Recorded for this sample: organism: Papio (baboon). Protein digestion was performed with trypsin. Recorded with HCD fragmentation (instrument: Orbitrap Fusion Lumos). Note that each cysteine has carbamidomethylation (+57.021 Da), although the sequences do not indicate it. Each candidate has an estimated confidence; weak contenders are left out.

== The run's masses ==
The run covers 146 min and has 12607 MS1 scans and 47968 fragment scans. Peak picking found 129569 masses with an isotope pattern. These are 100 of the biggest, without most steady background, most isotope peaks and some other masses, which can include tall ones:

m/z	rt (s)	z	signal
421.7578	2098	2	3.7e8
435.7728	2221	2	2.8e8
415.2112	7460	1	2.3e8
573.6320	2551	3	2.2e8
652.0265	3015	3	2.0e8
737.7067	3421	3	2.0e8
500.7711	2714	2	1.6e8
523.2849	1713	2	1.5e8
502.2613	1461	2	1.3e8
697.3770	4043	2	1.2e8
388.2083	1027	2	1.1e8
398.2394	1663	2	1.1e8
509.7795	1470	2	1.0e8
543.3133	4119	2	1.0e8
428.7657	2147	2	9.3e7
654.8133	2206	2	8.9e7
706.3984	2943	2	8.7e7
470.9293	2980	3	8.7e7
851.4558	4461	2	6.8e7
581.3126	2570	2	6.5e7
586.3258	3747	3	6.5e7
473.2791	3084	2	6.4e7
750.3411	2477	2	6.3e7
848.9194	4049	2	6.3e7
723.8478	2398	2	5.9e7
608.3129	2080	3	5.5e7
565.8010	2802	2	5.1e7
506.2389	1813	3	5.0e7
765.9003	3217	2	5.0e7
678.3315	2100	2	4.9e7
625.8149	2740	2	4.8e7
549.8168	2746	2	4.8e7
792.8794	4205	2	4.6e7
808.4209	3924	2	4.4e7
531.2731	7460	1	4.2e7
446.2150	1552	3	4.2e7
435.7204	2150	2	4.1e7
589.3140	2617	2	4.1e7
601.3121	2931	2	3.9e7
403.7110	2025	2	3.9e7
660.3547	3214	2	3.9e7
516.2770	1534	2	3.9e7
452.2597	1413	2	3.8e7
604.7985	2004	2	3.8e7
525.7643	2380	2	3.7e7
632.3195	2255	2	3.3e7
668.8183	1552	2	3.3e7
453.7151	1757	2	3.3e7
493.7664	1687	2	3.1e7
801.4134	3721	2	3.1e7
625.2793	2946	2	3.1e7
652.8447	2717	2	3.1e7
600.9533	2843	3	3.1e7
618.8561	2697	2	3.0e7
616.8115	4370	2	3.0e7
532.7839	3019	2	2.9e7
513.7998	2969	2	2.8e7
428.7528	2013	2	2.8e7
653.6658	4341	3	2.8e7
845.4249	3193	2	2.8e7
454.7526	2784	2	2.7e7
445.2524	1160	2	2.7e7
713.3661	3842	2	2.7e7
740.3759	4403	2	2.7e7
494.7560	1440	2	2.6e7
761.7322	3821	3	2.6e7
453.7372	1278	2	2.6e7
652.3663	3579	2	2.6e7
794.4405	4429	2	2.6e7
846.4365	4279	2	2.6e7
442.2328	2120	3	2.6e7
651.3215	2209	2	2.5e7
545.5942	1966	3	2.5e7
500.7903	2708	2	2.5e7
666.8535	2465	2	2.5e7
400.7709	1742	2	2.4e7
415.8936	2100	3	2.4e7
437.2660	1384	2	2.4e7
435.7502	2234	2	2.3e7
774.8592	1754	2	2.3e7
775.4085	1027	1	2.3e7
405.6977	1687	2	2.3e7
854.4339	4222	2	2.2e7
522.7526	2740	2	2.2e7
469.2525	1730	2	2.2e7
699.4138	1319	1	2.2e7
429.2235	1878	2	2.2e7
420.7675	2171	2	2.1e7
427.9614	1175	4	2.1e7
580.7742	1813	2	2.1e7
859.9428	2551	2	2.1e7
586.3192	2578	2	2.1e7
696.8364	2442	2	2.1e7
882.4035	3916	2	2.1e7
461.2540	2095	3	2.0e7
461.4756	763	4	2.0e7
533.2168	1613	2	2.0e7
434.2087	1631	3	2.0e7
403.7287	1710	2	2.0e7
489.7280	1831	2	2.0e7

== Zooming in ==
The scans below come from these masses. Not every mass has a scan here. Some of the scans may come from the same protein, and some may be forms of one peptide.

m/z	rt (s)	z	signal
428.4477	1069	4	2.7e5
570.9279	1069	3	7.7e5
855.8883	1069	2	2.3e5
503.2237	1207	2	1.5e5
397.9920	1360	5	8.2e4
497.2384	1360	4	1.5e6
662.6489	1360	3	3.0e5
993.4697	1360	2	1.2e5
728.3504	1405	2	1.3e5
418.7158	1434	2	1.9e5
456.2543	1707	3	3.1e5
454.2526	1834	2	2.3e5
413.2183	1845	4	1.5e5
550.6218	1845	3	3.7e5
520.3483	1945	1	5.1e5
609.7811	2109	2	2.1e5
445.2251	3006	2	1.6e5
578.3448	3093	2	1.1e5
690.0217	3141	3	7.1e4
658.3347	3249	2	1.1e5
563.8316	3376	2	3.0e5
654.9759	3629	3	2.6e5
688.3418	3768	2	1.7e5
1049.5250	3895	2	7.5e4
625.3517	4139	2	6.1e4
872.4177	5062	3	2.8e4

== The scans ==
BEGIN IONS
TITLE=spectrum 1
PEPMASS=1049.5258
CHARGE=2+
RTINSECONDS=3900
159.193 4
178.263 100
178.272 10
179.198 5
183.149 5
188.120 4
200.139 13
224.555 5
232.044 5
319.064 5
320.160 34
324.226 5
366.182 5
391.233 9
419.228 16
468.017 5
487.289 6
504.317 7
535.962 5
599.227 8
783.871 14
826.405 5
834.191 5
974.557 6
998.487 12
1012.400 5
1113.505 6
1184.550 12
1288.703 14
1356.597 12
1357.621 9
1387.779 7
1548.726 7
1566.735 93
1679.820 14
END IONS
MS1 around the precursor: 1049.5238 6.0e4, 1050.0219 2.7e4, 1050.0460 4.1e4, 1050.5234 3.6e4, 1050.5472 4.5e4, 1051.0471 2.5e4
What each peak is: 826.405 is y8, 998.487 is y10 +AT, 1113.505 is y11 +D, 1184.550 is y12 +A, 1356.597 is y14 +GD, 1566.735 is y16 +PI, 783.871 is y16²⁺, 1679.820 is y17 +L, 320.160 is b3 +GVY, 419.228 is b4 +V, 1548.726 is y16-H2O, 391.233 is a4, 324.226 is int. LPI
Ranking:
  GVYVLPIGDADATGAATTSYR (very likely)
Source protein: MAP6 domain containing 1 (MAP6D1, A0A096NP99, Papio anubis)

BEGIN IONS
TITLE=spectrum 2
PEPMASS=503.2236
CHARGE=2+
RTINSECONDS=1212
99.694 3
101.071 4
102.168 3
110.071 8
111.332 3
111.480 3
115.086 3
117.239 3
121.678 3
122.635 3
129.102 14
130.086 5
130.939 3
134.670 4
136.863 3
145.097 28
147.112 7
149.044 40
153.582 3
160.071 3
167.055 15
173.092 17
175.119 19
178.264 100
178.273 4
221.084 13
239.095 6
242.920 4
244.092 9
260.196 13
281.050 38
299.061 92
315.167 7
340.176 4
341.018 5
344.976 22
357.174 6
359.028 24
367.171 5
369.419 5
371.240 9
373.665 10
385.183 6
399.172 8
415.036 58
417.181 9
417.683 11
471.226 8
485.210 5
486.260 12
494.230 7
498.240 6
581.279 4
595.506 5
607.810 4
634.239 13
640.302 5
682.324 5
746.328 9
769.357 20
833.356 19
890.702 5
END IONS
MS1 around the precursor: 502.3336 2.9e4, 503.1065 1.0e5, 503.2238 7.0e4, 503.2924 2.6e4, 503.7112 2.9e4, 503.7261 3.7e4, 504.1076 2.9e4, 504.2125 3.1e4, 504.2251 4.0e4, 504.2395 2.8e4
What each peak is: none
Ranking: none found

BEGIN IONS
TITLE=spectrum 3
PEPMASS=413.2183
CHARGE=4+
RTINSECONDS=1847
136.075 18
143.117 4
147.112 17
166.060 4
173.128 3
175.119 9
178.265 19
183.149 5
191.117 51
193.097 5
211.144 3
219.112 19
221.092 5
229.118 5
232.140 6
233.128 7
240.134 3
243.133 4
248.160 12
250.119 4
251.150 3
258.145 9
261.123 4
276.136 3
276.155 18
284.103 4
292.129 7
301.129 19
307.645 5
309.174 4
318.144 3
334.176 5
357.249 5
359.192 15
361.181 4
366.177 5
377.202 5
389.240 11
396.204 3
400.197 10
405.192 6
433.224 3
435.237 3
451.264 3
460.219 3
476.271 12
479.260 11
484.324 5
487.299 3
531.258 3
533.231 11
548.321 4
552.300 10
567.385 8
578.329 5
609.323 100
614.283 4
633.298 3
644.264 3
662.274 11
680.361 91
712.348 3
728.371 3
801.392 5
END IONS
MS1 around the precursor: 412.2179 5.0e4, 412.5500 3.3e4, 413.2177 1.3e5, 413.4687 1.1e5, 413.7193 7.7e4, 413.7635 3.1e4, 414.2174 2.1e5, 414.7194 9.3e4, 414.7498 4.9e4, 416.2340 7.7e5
What each peak is: 147.112 is y1 +K, 248.160 is y2 +T, 377.202 is y3 +E, 476.271 is y4 +V, 301.129 is b2 +YH, 400.197 is b3 +V, 531.258 is b9²⁺, 359.192 is y3-H2O, 136.075 is imm Y
Ranking:
  YHVSEKPYGIVETK (near certain)
Source protein: NADH dehydrogenase [ubiquinone] 1 beta subcomplex subunit 6 (TOPORS, A0A096P1D6, Papio anubis)
Looks chimeric with: HIDLVEGDEGR, 3+, precursor 413.87. Ions: 175.119 is y1, 232.140 is y2, 251.150 is b2, 361.181 is y3, 366.177 is b3, 479.260 is b4, 533.231 is y5, 578.329 is b5, 662.274 is y6

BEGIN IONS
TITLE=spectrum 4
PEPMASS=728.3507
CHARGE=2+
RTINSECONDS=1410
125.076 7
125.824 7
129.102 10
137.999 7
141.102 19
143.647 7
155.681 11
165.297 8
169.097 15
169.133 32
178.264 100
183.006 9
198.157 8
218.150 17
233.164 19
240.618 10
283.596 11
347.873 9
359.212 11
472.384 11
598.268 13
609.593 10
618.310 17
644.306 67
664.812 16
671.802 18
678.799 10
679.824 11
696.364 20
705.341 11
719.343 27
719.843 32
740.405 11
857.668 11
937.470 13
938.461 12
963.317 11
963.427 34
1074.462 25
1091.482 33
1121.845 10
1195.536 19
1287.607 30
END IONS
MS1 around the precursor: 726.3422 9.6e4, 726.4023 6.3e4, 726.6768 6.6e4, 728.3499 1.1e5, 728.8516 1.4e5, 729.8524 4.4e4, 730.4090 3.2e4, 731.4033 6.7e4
What each peak is: 218.150 is y2 +AK, 618.310 is y6, 705.341 is y7 +S, 963.427 is y9 +EE, 1091.482 is y10 +Q, 1287.607 is y12 +PV, 644.306 is y12²⁺, 679.824 is y13²⁺ +A, 169.097 is b2 +PA, 129.102 is y1-H2O, 1074.462 is y10-NH3, 141.102 is a2, 719.343 is precursor-H2O²⁺, 719.843 is precursor-NH3²⁺
Ranking:
  PAPVQEESPSSEAK (near certain)
Source protein: MAP7 domain containing 1 (MAP7D1, A0A2I3NEY7, Papio anubis)

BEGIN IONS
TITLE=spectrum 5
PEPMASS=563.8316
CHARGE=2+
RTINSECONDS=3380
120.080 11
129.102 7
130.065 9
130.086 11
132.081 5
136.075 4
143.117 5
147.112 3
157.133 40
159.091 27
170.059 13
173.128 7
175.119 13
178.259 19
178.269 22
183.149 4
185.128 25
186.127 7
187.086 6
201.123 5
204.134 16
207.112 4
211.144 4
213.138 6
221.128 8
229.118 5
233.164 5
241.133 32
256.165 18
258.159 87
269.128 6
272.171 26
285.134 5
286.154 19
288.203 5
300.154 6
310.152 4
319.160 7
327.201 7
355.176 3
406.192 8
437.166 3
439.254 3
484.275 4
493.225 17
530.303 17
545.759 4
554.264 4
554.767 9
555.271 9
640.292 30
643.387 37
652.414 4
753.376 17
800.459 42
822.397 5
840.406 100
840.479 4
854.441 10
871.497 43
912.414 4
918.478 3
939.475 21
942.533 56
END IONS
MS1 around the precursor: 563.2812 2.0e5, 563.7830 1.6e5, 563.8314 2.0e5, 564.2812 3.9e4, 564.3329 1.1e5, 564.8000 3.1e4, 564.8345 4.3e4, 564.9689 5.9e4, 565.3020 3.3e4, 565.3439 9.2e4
What each peak is: 147.112 is y1 +K, 800.459 is y9, 871.497 is y10 +A, 942.533 is y11 +A, 185.128 is b2 +AL, 256.165 is b3 +A, 327.201 is b4 +A, 129.102 is y1-H2O, 130.086 is y1-NH3, 201.123 is y2-NH3, 157.133 is a2
Ranking:
  ALAAAAPASGKAK (very likely)
Source protein: Tricarboxylate transport protein, mitochondrial (SLC25A1, A0A8I5NV07, Papio anubis)
Looks chimeric with: WVSIFSSDGK, 2+, precursor 563.28. Ions: 204.134 is y2, 286.154 is b2, 319.160 is y3, 406.192 is y4, 493.225 is y5, 640.292 is y6, 753.376 is y7, 840.406 is y8, 939.475 is y9

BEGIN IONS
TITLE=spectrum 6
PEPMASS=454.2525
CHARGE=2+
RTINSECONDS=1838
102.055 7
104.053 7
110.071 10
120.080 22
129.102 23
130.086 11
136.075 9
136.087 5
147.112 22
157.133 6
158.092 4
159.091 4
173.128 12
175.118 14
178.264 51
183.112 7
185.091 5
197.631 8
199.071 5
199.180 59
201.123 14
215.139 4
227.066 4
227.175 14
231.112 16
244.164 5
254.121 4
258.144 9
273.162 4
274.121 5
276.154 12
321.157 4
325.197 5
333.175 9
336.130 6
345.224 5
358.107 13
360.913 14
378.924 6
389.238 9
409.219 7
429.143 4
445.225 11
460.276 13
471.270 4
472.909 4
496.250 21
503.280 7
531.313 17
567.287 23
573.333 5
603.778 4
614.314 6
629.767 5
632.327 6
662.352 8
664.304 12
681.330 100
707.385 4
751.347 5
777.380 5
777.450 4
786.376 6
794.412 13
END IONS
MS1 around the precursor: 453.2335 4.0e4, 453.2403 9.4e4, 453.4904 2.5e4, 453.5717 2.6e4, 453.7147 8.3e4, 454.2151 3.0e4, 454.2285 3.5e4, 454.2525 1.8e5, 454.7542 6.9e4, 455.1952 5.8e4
What each peak is: 175.118 is y1 +R, 409.219 is y3 +AY, 496.250 is y4 +S, 567.287 is y5 +A, 681.330 is y6 +N, 794.412 is y7 +L, 227.175 is b2 +LL, 158.092 is y1-NH3, 321.157 is y2-NH3, 664.304 is y6-NH3, 777.380 is y7-NH3, 199.180 is a2, 136.075 is imm Y
Ranking:
  LLNASAYR (near certain)
Source protein: GIT ArfGAP 1 (GIT1, A0A2I3N014, Papio anubis)
Looks chimeric with: EDMAALEK, 2+, precursor 453.71. Ions: 147.112 is y1, 276.154 is y2, 389.238 is y3, 460.276 is y4, 531.313 is y5, 662.352 is y6

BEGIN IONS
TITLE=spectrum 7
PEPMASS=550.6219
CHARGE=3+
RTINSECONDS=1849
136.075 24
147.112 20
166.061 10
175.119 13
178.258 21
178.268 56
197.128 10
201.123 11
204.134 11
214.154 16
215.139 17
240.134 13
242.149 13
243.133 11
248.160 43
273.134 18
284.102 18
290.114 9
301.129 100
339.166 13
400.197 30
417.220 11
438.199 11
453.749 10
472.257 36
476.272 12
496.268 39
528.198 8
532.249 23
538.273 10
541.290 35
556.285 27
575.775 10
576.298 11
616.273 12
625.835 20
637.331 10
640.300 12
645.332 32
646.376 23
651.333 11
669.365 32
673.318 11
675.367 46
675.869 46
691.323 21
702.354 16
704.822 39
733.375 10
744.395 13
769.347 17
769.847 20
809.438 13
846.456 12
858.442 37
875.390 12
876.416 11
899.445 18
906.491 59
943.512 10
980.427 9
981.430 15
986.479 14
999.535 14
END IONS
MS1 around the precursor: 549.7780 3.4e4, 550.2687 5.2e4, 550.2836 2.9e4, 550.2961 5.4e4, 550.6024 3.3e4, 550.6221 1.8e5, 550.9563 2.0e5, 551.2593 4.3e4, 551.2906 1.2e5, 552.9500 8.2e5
The same neutral mass as scan 3, at another charge and at about the same time. Recurring here: that scan's b2, b3, y1, y2 and y4.
What each peak is: 147.112 is y1 +K, 248.160 is y2 +T, 476.272 is y4 +VE, 646.376 is y6 +GI, 809.438 is y7 +Y, 906.491 is y8 +P, 453.749 is y8²⁺, 625.835 is y11²⁺ +SEK, 675.367 is y12²⁺ +V, 496.268 is y13³⁺ +H, 301.129 is b2 +YH, 400.197 is b3 +V, 616.273 is b5 +SE, 637.331 is b11²⁺, 986.479 is b8-H2O, 273.134 is a2, 136.075 is imm Y, 675.869 is y12²⁺ isotope
Ranking:
  YHVSEKPYGIVETK (near certain)
Source protein: NADH dehydrogenase [ubiquinone] 1 beta subcomplex subunit 6 (TOPORS, A0A096P1D6, Papio anubis)

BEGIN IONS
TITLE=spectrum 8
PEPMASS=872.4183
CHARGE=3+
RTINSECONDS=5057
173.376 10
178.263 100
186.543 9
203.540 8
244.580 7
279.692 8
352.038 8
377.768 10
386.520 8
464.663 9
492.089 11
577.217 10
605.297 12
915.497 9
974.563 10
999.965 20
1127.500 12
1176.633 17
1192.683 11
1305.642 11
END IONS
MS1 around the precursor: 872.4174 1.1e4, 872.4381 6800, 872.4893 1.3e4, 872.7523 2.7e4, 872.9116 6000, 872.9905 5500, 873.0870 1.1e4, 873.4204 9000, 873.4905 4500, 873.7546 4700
What each peak is: 605.297 is y5, 1127.500 is y9, 999.965 is y17²⁺
Ranking:
  SLPFATPPGPTQFFYTEEPEGFR (toss-up)
Source protein: Apical junction component 1 homolog (AJM1, A0A8I5NI84, Papio anubis), if the peptide is right

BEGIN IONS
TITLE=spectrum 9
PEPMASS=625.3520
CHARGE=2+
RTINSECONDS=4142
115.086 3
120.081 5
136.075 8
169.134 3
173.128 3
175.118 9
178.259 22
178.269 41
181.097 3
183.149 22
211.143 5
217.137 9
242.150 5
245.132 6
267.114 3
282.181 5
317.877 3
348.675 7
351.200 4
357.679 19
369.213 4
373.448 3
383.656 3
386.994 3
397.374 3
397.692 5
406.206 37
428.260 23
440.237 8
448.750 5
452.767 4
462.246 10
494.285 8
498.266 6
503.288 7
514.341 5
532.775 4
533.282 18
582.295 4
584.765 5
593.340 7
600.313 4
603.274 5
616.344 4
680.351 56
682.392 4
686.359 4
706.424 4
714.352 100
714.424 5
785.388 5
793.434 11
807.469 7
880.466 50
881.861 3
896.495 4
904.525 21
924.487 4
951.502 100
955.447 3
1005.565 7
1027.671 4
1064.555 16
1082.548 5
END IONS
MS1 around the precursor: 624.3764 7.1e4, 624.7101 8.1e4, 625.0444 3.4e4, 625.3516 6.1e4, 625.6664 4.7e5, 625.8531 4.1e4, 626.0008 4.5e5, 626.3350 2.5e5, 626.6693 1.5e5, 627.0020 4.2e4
What each peak is: 175.118 is y1 +R, 593.340 is y5, 706.424 is y6 +L, 807.469 is y7 +T, 904.525 is y8 +P, 452.767 is y8²⁺, 1005.565 is y9 +T, 503.288 is y9²⁺, 245.132 is b2 +LM, 494.285 is y9-H2O²⁺, 217.137 is a2, 616.344 is precursor-H2O²⁺, 120.081 is imm F
Ranking:
  LMTPTLSFLAR (very likely)
Source protein: MAP7 domain containing 1 (MAP7D1, A0A2I3NEY7, Papio anubis)

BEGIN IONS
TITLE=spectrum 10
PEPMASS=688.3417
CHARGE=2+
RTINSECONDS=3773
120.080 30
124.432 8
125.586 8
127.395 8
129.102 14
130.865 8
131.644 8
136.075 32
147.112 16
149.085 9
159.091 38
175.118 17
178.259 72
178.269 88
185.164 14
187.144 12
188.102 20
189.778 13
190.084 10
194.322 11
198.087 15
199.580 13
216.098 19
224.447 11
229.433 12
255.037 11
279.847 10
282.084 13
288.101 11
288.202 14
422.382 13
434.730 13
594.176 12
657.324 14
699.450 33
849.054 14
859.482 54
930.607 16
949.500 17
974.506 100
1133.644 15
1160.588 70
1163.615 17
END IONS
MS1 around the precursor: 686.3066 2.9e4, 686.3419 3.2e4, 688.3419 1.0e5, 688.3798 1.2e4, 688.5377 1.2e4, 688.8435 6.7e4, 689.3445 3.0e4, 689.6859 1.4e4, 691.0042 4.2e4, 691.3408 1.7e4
What each peak is: 175.118 is y1 +R, 288.202 is y2 +L, 699.450 is y6, 859.482 is y7 +C, 974.506 is y8 +D, 1160.588 is y9 +W, 216.098 is b2 +NT, 198.087 is b2-H2O, 188.102 is a2, 159.091 is imm W
Ranking:
  NTWDCGLQILR (near certain)
Source protein: Tricarboxylate transport protein, mitochondrial (SLC25A1, A0A8I5NV07, Papio anubis)

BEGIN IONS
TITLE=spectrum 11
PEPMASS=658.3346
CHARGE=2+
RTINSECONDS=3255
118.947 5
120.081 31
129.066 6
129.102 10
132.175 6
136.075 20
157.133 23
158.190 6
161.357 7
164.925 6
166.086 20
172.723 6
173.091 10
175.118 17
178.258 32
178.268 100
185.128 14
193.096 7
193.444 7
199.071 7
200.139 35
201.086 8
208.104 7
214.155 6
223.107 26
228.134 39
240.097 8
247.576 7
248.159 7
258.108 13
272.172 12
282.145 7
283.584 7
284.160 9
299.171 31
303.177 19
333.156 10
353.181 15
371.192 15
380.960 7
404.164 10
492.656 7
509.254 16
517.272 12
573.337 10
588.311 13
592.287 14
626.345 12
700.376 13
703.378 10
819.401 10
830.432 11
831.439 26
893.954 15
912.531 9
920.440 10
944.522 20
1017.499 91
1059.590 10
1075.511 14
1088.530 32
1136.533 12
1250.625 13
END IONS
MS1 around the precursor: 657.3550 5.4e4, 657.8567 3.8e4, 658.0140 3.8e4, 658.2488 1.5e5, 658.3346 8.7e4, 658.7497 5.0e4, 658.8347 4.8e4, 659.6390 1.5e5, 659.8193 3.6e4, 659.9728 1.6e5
What each peak is: 175.118 is y1 +R, 819.401 is y6, 920.440 is y7 +T, 1017.499 is y8 +P, 509.254 is y8²⁺, 1088.530 is y9 +A, 228.134 is b2 +NL, 299.171 is b3 +A, 282.145 is b3-NH3, 200.139 is a2
Ranking:
  NLAPTWEELSR (near certain)
Source protein: Thioredoxin domain-containing protein 5 (TXNDC5, A0A096NKU2, Papio anubis)

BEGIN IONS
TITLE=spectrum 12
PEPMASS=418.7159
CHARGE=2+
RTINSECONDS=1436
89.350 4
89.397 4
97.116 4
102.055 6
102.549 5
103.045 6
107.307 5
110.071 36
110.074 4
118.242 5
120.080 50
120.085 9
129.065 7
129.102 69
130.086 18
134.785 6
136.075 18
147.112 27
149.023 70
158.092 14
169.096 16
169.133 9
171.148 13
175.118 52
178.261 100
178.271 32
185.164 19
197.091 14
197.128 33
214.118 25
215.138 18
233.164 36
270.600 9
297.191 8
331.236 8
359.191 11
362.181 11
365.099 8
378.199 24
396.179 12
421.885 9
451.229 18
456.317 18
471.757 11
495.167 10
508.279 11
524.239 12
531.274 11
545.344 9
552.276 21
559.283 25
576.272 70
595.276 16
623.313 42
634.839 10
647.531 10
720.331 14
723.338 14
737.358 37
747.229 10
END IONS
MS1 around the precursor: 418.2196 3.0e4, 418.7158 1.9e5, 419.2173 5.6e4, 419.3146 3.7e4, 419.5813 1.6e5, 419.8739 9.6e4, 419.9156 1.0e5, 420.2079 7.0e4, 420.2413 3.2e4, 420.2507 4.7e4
What each peak is: 175.118 is y1 +R, 451.229 is y3 +FE, 552.276 is y4 +T, 623.313 is y5 +A, 737.358 is y6 +N, 214.118 is b2 +VN, 158.092 is y1-NH3, 720.331 is y6-NH3, 197.091 is b2-NH3, 102.055 is imm E, 120.080 is imm F
Ranking:
  VNATFER (near certain)
Source protein: Guanylate cyclase soluble subunit alpha-2 (GUCY1A2, A0A8I5NCL4, Papio anubis)

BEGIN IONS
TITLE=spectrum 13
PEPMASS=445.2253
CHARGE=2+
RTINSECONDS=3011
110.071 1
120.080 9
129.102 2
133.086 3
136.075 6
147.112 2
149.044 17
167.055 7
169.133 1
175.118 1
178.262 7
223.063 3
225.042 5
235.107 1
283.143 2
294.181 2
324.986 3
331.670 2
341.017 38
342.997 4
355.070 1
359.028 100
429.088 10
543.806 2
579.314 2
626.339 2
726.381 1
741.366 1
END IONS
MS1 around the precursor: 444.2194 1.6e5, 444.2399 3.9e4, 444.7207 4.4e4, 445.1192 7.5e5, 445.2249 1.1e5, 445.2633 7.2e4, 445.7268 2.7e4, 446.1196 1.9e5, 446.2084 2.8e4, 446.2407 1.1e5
What each peak is: 147.112 is y1 +K, 294.181 is y2 +F, 579.314 is y5 +AVD, 726.381 is y6 +F, 129.102 is y1-H2O, 283.143 is a2, 120.080 is imm F, 136.075 is imm Y
Ranking:
  YFAVDFK (very likely)
Source protein: Pituitary adenylate cyclase-activating polypeptide type I receptor (ADCYAP1R1, A0A2I3LNZ4, Papio anubis)

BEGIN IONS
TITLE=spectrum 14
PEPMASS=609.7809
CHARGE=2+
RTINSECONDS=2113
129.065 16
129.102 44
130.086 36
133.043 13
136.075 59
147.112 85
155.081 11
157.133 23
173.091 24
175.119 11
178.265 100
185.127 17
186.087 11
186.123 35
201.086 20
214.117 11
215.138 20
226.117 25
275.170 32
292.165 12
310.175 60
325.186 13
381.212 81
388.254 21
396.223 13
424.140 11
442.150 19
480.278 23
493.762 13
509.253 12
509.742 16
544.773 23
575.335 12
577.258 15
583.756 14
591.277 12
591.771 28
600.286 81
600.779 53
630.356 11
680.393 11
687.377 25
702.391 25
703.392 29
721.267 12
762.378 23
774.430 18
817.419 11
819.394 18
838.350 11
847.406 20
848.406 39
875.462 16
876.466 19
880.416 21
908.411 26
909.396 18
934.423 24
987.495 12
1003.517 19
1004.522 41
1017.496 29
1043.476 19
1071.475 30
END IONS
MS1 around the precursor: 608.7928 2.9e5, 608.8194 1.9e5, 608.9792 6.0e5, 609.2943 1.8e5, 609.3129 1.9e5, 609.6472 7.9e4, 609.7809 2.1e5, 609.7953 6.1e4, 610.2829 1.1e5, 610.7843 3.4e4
What each peak is: 147.112 is y1 +K, 310.175 is y2 +Y, 381.212 is y3 +A, 480.278 is y4 +V, 680.393 is y6 +SL, 509.742 is y9²⁺ +AE(+23.96)N, 201.086 is b2 +EA, 838.350 is b8, 129.102 is y1-H2O, 130.086 is y1-NH3, 292.165 is y2-H2O, 721.267 is b7-H2O, 173.091 is a2, 600.779 is precursor-H2O²⁺, 136.075 is imm Y
Ranking:
  EAAENSLVAYK, carrying an aluminium ion in place of three protons (+23.958 Da) at an undetermined site (very likely)
Source protein: 14-3-3 protein epsilon (YWHAE, A0A096P296, Papio anubis)

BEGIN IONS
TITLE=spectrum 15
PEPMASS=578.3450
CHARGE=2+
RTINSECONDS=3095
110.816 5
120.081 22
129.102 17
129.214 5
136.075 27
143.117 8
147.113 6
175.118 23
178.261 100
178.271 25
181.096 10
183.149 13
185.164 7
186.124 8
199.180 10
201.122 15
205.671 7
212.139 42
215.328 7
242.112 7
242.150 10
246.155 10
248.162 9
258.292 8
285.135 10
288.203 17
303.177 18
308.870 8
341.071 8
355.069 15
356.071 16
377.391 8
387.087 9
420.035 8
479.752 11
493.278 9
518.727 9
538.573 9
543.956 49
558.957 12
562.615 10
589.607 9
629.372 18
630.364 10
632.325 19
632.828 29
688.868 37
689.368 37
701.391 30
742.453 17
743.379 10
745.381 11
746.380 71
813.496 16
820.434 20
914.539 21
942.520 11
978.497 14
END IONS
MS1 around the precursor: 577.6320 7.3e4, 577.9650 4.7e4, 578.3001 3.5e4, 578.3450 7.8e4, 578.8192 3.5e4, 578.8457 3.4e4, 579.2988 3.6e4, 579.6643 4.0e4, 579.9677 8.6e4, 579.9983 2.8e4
What each peak is: 175.118 is y1 +R, 246.155 is y2 +A, 629.372 is y6, 742.453 is y7 +L, 813.496 is y8 +A, 914.539 is y9 +T, 242.150 is b3 +AGL
Ranking:
  AGLTALQLAAAR (very likely)
Source protein: Ankyrin repeat domain 63 (ANKRD63, A0A096MN60, Papio anubis)

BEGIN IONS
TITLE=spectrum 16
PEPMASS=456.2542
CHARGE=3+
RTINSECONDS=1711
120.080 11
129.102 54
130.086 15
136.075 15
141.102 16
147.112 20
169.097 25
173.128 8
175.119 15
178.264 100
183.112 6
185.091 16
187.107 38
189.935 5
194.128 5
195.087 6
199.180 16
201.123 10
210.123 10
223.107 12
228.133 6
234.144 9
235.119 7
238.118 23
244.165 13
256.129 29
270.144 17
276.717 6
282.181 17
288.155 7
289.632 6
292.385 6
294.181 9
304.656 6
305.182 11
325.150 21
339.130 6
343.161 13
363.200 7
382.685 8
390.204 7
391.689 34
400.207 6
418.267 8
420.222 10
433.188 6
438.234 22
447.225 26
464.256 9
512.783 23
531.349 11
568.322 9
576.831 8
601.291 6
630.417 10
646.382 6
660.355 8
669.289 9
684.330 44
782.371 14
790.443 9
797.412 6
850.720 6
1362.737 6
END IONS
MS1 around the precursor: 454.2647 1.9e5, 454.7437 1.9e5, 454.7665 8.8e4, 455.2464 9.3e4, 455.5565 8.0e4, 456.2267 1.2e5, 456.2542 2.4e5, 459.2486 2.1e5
What each peak is: 147.112 is y1 +K, 234.144 is y2 +S, 305.182 is y3 +A, 418.267 is y4 +L, 531.349 is y5 +L, 630.417 is y6 +V, 790.443 is y7 +C, 464.256 is y8²⁺ +H, 512.783 is y9²⁺ +P, 576.831 is y10²⁺ +K, 129.102 is y1-H2O, 130.086 is y1-NH3, 288.155 is y3-NH3, 201.123 is y4-NH3²⁺, 568.322 is y10-NH3²⁺, 187.107 is a2
Ranking:
  DVKPHCVLLASK (near certain)
Source protein: Peripheral plasma membrane protein CASK (CASK, A0A2I3M1E2, Papio anubis)

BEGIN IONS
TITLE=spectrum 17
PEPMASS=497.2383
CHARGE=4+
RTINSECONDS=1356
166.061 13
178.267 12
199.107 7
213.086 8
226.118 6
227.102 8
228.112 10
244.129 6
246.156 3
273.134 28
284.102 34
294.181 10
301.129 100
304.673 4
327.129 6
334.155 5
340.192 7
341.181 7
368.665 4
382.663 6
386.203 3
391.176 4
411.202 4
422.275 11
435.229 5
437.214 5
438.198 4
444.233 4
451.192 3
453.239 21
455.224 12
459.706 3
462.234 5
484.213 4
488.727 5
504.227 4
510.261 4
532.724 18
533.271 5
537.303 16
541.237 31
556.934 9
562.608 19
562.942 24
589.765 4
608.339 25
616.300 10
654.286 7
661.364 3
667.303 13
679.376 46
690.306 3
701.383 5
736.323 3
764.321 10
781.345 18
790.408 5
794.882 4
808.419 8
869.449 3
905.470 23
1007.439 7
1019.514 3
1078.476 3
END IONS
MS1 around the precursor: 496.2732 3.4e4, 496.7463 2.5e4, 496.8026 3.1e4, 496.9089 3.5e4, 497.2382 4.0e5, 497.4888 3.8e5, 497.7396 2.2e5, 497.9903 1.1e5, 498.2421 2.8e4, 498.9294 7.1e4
What each peak is: 294.181 is y2 +FK, 422.275 is y3 +K, 537.303 is y4 +D, 608.339 is y5 +A, 304.673 is y5²⁺, 679.376 is y6 +A, 340.192 is y6²⁺, 808.419 is y7 +E, 905.470 is y8 +P, 453.239 is y8²⁺, 1019.514 is y9 +N, 510.261 is y9²⁺, 616.300 is y11²⁺ +PD, 411.202 is y11³⁺, 794.882 is y14²⁺ +DKN, 562.608 is y15³⁺ +P, 301.129 is b2 +YH, 484.213 is b8²⁺, 541.237 is b9²⁺ +N, 589.765 is b10²⁺ +P, 654.286 is b11²⁺ +E, 661.364 is y6-H2O, 790.408 is y7-H2O, 444.233 is y8-H2O²⁺, 532.724 is b9-NH3²⁺, 273.134 is a2, 199.107 is int. PE-CO, 213.086 is int. PD, 227.102 is int. PE, 244.129 is int. DK, 327.129 is int. NPD, 341.181 is int. PDK, 386.203 is int. AADK, 455.224 is int. PDKN, 462.234 is int. ADKF, 667.303 is int. PDKNPD, 562.942 is y15³⁺ isotope
Ranking:
  YHPDKNPDNPEAADKFK (near certain)
Source protein: DnaJ homolog subfamily C member 5 (DNAJC5, A0A8I5NWX5, Papio anubis)

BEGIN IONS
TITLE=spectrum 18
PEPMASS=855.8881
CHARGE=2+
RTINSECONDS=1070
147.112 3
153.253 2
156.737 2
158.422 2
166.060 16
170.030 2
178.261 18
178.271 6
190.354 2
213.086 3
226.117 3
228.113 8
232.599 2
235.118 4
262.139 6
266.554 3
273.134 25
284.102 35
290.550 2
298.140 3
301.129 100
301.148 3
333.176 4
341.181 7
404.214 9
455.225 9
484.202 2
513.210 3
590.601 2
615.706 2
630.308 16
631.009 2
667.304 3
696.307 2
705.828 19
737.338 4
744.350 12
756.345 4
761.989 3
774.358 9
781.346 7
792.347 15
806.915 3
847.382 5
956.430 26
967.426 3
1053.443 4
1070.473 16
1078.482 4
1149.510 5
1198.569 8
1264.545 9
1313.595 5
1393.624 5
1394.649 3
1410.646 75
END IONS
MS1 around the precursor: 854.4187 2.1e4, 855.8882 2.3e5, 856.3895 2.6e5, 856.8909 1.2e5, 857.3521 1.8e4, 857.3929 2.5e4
Against scan 17, the neutral mass is about 275.16 Da lighter. Recurring here: that scan's b2. Moved by the same mass: scan 17's y3 to 147.112 (y1 here), y4 to 262.139 (y2 here), y5 to 333.176 (y3 here), y6 to 404.214 (y4 here), y8 to 630.308 (y6 here).
What each peak is: 147.112 is y1 +K, 262.139 is y2 +D, 333.176 is y3 +A, 404.214 is y4 +A, 630.308 is y6 +PE, 744.350 is y7 +N, 956.430 is y9 +PD, 1070.473 is y10 +N, 1198.569 is y11 +K, 1313.595 is y12 +D, 1410.646 is y13 +P, 705.828 is y13²⁺, 774.358 is y14²⁺ +H, 301.129 is b2 +YH, 513.210 is b4 +PD, 967.426 is b8, 1053.443 is y10-NH3, 1393.624 is y13-NH3, 737.338 is b6-H2O, 273.134 is a2, 847.382 is precursor-NH3²⁺, 213.086 is int. PD, 235.118 is int. HP, 298.140 is int. PEA, 341.181 is int. PDK, 455.225 is int. PDKN, 484.202 is int. PEAAD, 667.304 is int. PDKNPD
Ranking:
  YHPDKNPDNPEAADK (near certain)
Source protein: DnaJ homolog subfamily C member 5 (DNAJC5, A0A8I5NWX5, Papio anubis)

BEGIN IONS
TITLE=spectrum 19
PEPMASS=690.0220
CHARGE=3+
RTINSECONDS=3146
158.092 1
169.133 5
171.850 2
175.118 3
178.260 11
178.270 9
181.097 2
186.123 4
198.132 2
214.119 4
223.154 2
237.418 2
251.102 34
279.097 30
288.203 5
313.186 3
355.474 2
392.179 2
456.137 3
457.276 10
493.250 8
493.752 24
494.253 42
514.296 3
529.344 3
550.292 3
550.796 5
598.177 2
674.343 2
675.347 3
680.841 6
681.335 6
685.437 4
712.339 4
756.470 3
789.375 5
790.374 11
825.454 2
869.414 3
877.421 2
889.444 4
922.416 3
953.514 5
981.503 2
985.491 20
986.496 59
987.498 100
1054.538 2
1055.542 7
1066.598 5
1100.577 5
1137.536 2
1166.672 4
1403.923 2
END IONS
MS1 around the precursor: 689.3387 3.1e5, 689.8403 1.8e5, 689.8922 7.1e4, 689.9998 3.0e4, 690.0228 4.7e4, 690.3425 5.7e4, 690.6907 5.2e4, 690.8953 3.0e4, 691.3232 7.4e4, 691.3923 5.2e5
What each peak is: 175.118 is y1 +R, 288.203 is y2 +L, 529.344 is y4 +LQ, 685.437 is y6 +GV, 756.470 is y7 +A, 158.092 is y1-NH3
Ranking:
  GFGVDHGQVAEQSAGVLQLR (very likely)
Source protein: Malonyl-CoA decarboxylase, mitochondrial (MLYCD, A0A096NF03, Papio anubis)
Looks chimeric with: DYIPVDQEELR, 2+, precursor 688.84. Ions: 279.097 is b2, 392.179 is b3, 674.343 is y5, 789.375 is y6, 985.491 is y8

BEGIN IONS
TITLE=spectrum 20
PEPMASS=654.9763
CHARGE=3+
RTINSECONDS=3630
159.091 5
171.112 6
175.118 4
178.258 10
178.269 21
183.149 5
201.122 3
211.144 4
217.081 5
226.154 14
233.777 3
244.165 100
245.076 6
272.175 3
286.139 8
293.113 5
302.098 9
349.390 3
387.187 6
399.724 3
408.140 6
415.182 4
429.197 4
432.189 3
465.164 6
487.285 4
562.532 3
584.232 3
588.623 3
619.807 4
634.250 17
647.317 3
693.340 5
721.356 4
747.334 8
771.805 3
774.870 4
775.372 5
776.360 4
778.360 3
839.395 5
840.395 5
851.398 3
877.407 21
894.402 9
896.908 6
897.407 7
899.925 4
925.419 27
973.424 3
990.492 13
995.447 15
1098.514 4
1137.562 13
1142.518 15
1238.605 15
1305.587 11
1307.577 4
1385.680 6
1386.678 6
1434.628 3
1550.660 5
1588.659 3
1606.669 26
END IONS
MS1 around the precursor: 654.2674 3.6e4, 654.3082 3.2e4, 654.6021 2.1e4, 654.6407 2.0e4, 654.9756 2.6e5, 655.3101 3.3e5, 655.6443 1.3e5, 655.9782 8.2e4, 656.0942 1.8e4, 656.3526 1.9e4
What each peak is: 244.165 is y2 +PK, 487.285 is y4 +KD, 647.317 is y5 +C, 776.360 is y6 +E, 877.407 is y7 +T, 990.492 is y8 +I, 1137.562 is y9 +F, 1238.605 is y10 +T, 619.807 is y10²⁺, 1385.680 is y11 +F, 693.340 is y11²⁺, 774.870 is y12²⁺ +Y, 839.395 is y13²⁺ +E, 896.908 is y14²⁺ +D, 925.419 is y15²⁺ +G, 171.112 is b2 +IG, 286.139 is b3 +D, 415.182 is b4 +E, 973.424 is b8, 226.154 is y2-H2O, 387.187 is a4, 217.081 is int. DE-CO, 245.076 is int. DE, 293.113 is int. EY, 302.098 is int. GDE, 408.140 is int. DEY, 465.164 is int. GDEY, 775.372 is y12²⁺ isotope, 897.407 is y14²⁺ isotope, 1386.678 is y11 isotope
Ranking:
  IGDEYFTFITECKDPK (near certain)
Source protein: T-complex protein 1 subunit gamma (CCT3, A0A096MLA9, Papio anubis)

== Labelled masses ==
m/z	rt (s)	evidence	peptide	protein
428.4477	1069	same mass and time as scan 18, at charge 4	YHPDKNPDNPEAADK	DNAJC5
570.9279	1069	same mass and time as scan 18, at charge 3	YHPDKNPDNPEAADK	DNAJC5
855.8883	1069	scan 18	YHPDKNPDNPEAADK	DNAJC5
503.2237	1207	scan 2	unlabelled	-
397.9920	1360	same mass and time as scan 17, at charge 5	YHPDKNPDNPEAADKFK	DNAJC5
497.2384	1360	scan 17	YHPDKNPDNPEAADKFK	DNAJC5
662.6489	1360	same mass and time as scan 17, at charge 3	YHPDKNPDNPEAADKFK	DNAJC5
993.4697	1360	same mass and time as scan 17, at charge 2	YHPDKNPDNPEAADKFK	DNAJC5
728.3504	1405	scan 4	PAPVQEESPSSEAK	MAP7D1
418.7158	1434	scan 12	VNATFER	GUCY1A2
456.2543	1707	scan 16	DVKPHCVLLASK	CASK
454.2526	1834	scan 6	LLNASAYR	GIT1
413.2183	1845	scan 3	YHVSEKPYGIVETK	TOPORS
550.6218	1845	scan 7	YHVSEKPYGIVETK	TOPORS
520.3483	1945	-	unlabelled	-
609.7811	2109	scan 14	EAAENSLVAYK plus an aluminium ion in place of three protons (+23.958 Da), site not determined	YWHAE
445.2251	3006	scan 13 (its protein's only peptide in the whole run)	YFAVDFK	ADCYAP1R1 (rests on one peptide)
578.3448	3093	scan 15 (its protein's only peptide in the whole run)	AGLTALQLAAAR	ANKRD63 (rests on one peptide)
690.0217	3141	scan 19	GFGVDHGQVAEQSAGVLQLR	MLYCD
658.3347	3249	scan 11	NLAPTWEELSR	TXNDC5
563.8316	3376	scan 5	ALAAAAPASGKAK	SLC25A1
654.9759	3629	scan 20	IGDEYFTFITECKDPK	CCT3
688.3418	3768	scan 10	NTWDCGLQILR	SLC25A1
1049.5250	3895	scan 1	GVYVLPIGDADATGAATTSYR	MAP6D1
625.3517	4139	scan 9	LMTPTLSFLAR	MAP7D1
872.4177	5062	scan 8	SLPFATPPGPTQFFYTEEPEGFR (uncertain)	AJM1, if the peptide is right

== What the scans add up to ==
- Scans 4 and 9: 2 peptides of MAP7 domain containing 1 (MAP7D1, A0A2I3NEY7, Papio anubis). These scans cover residues 79-92 and 300-310 of its 841 residues.
- Scans 5 and 10: 2 peptides of Tricarboxylate transport protein, mitochondrial (SLC25A1, A0A8I5NV07, Papio anubis). These scans cover residues 158-170 and 519-529 of its 572 residues.
- Scans 17 and 18: 2 peptides of DnaJ homolog subfamily C member 5 (DNAJC5, A0A8I5NWX5, Papio anubis). These scans cover residues 12-28 of its 168 residues.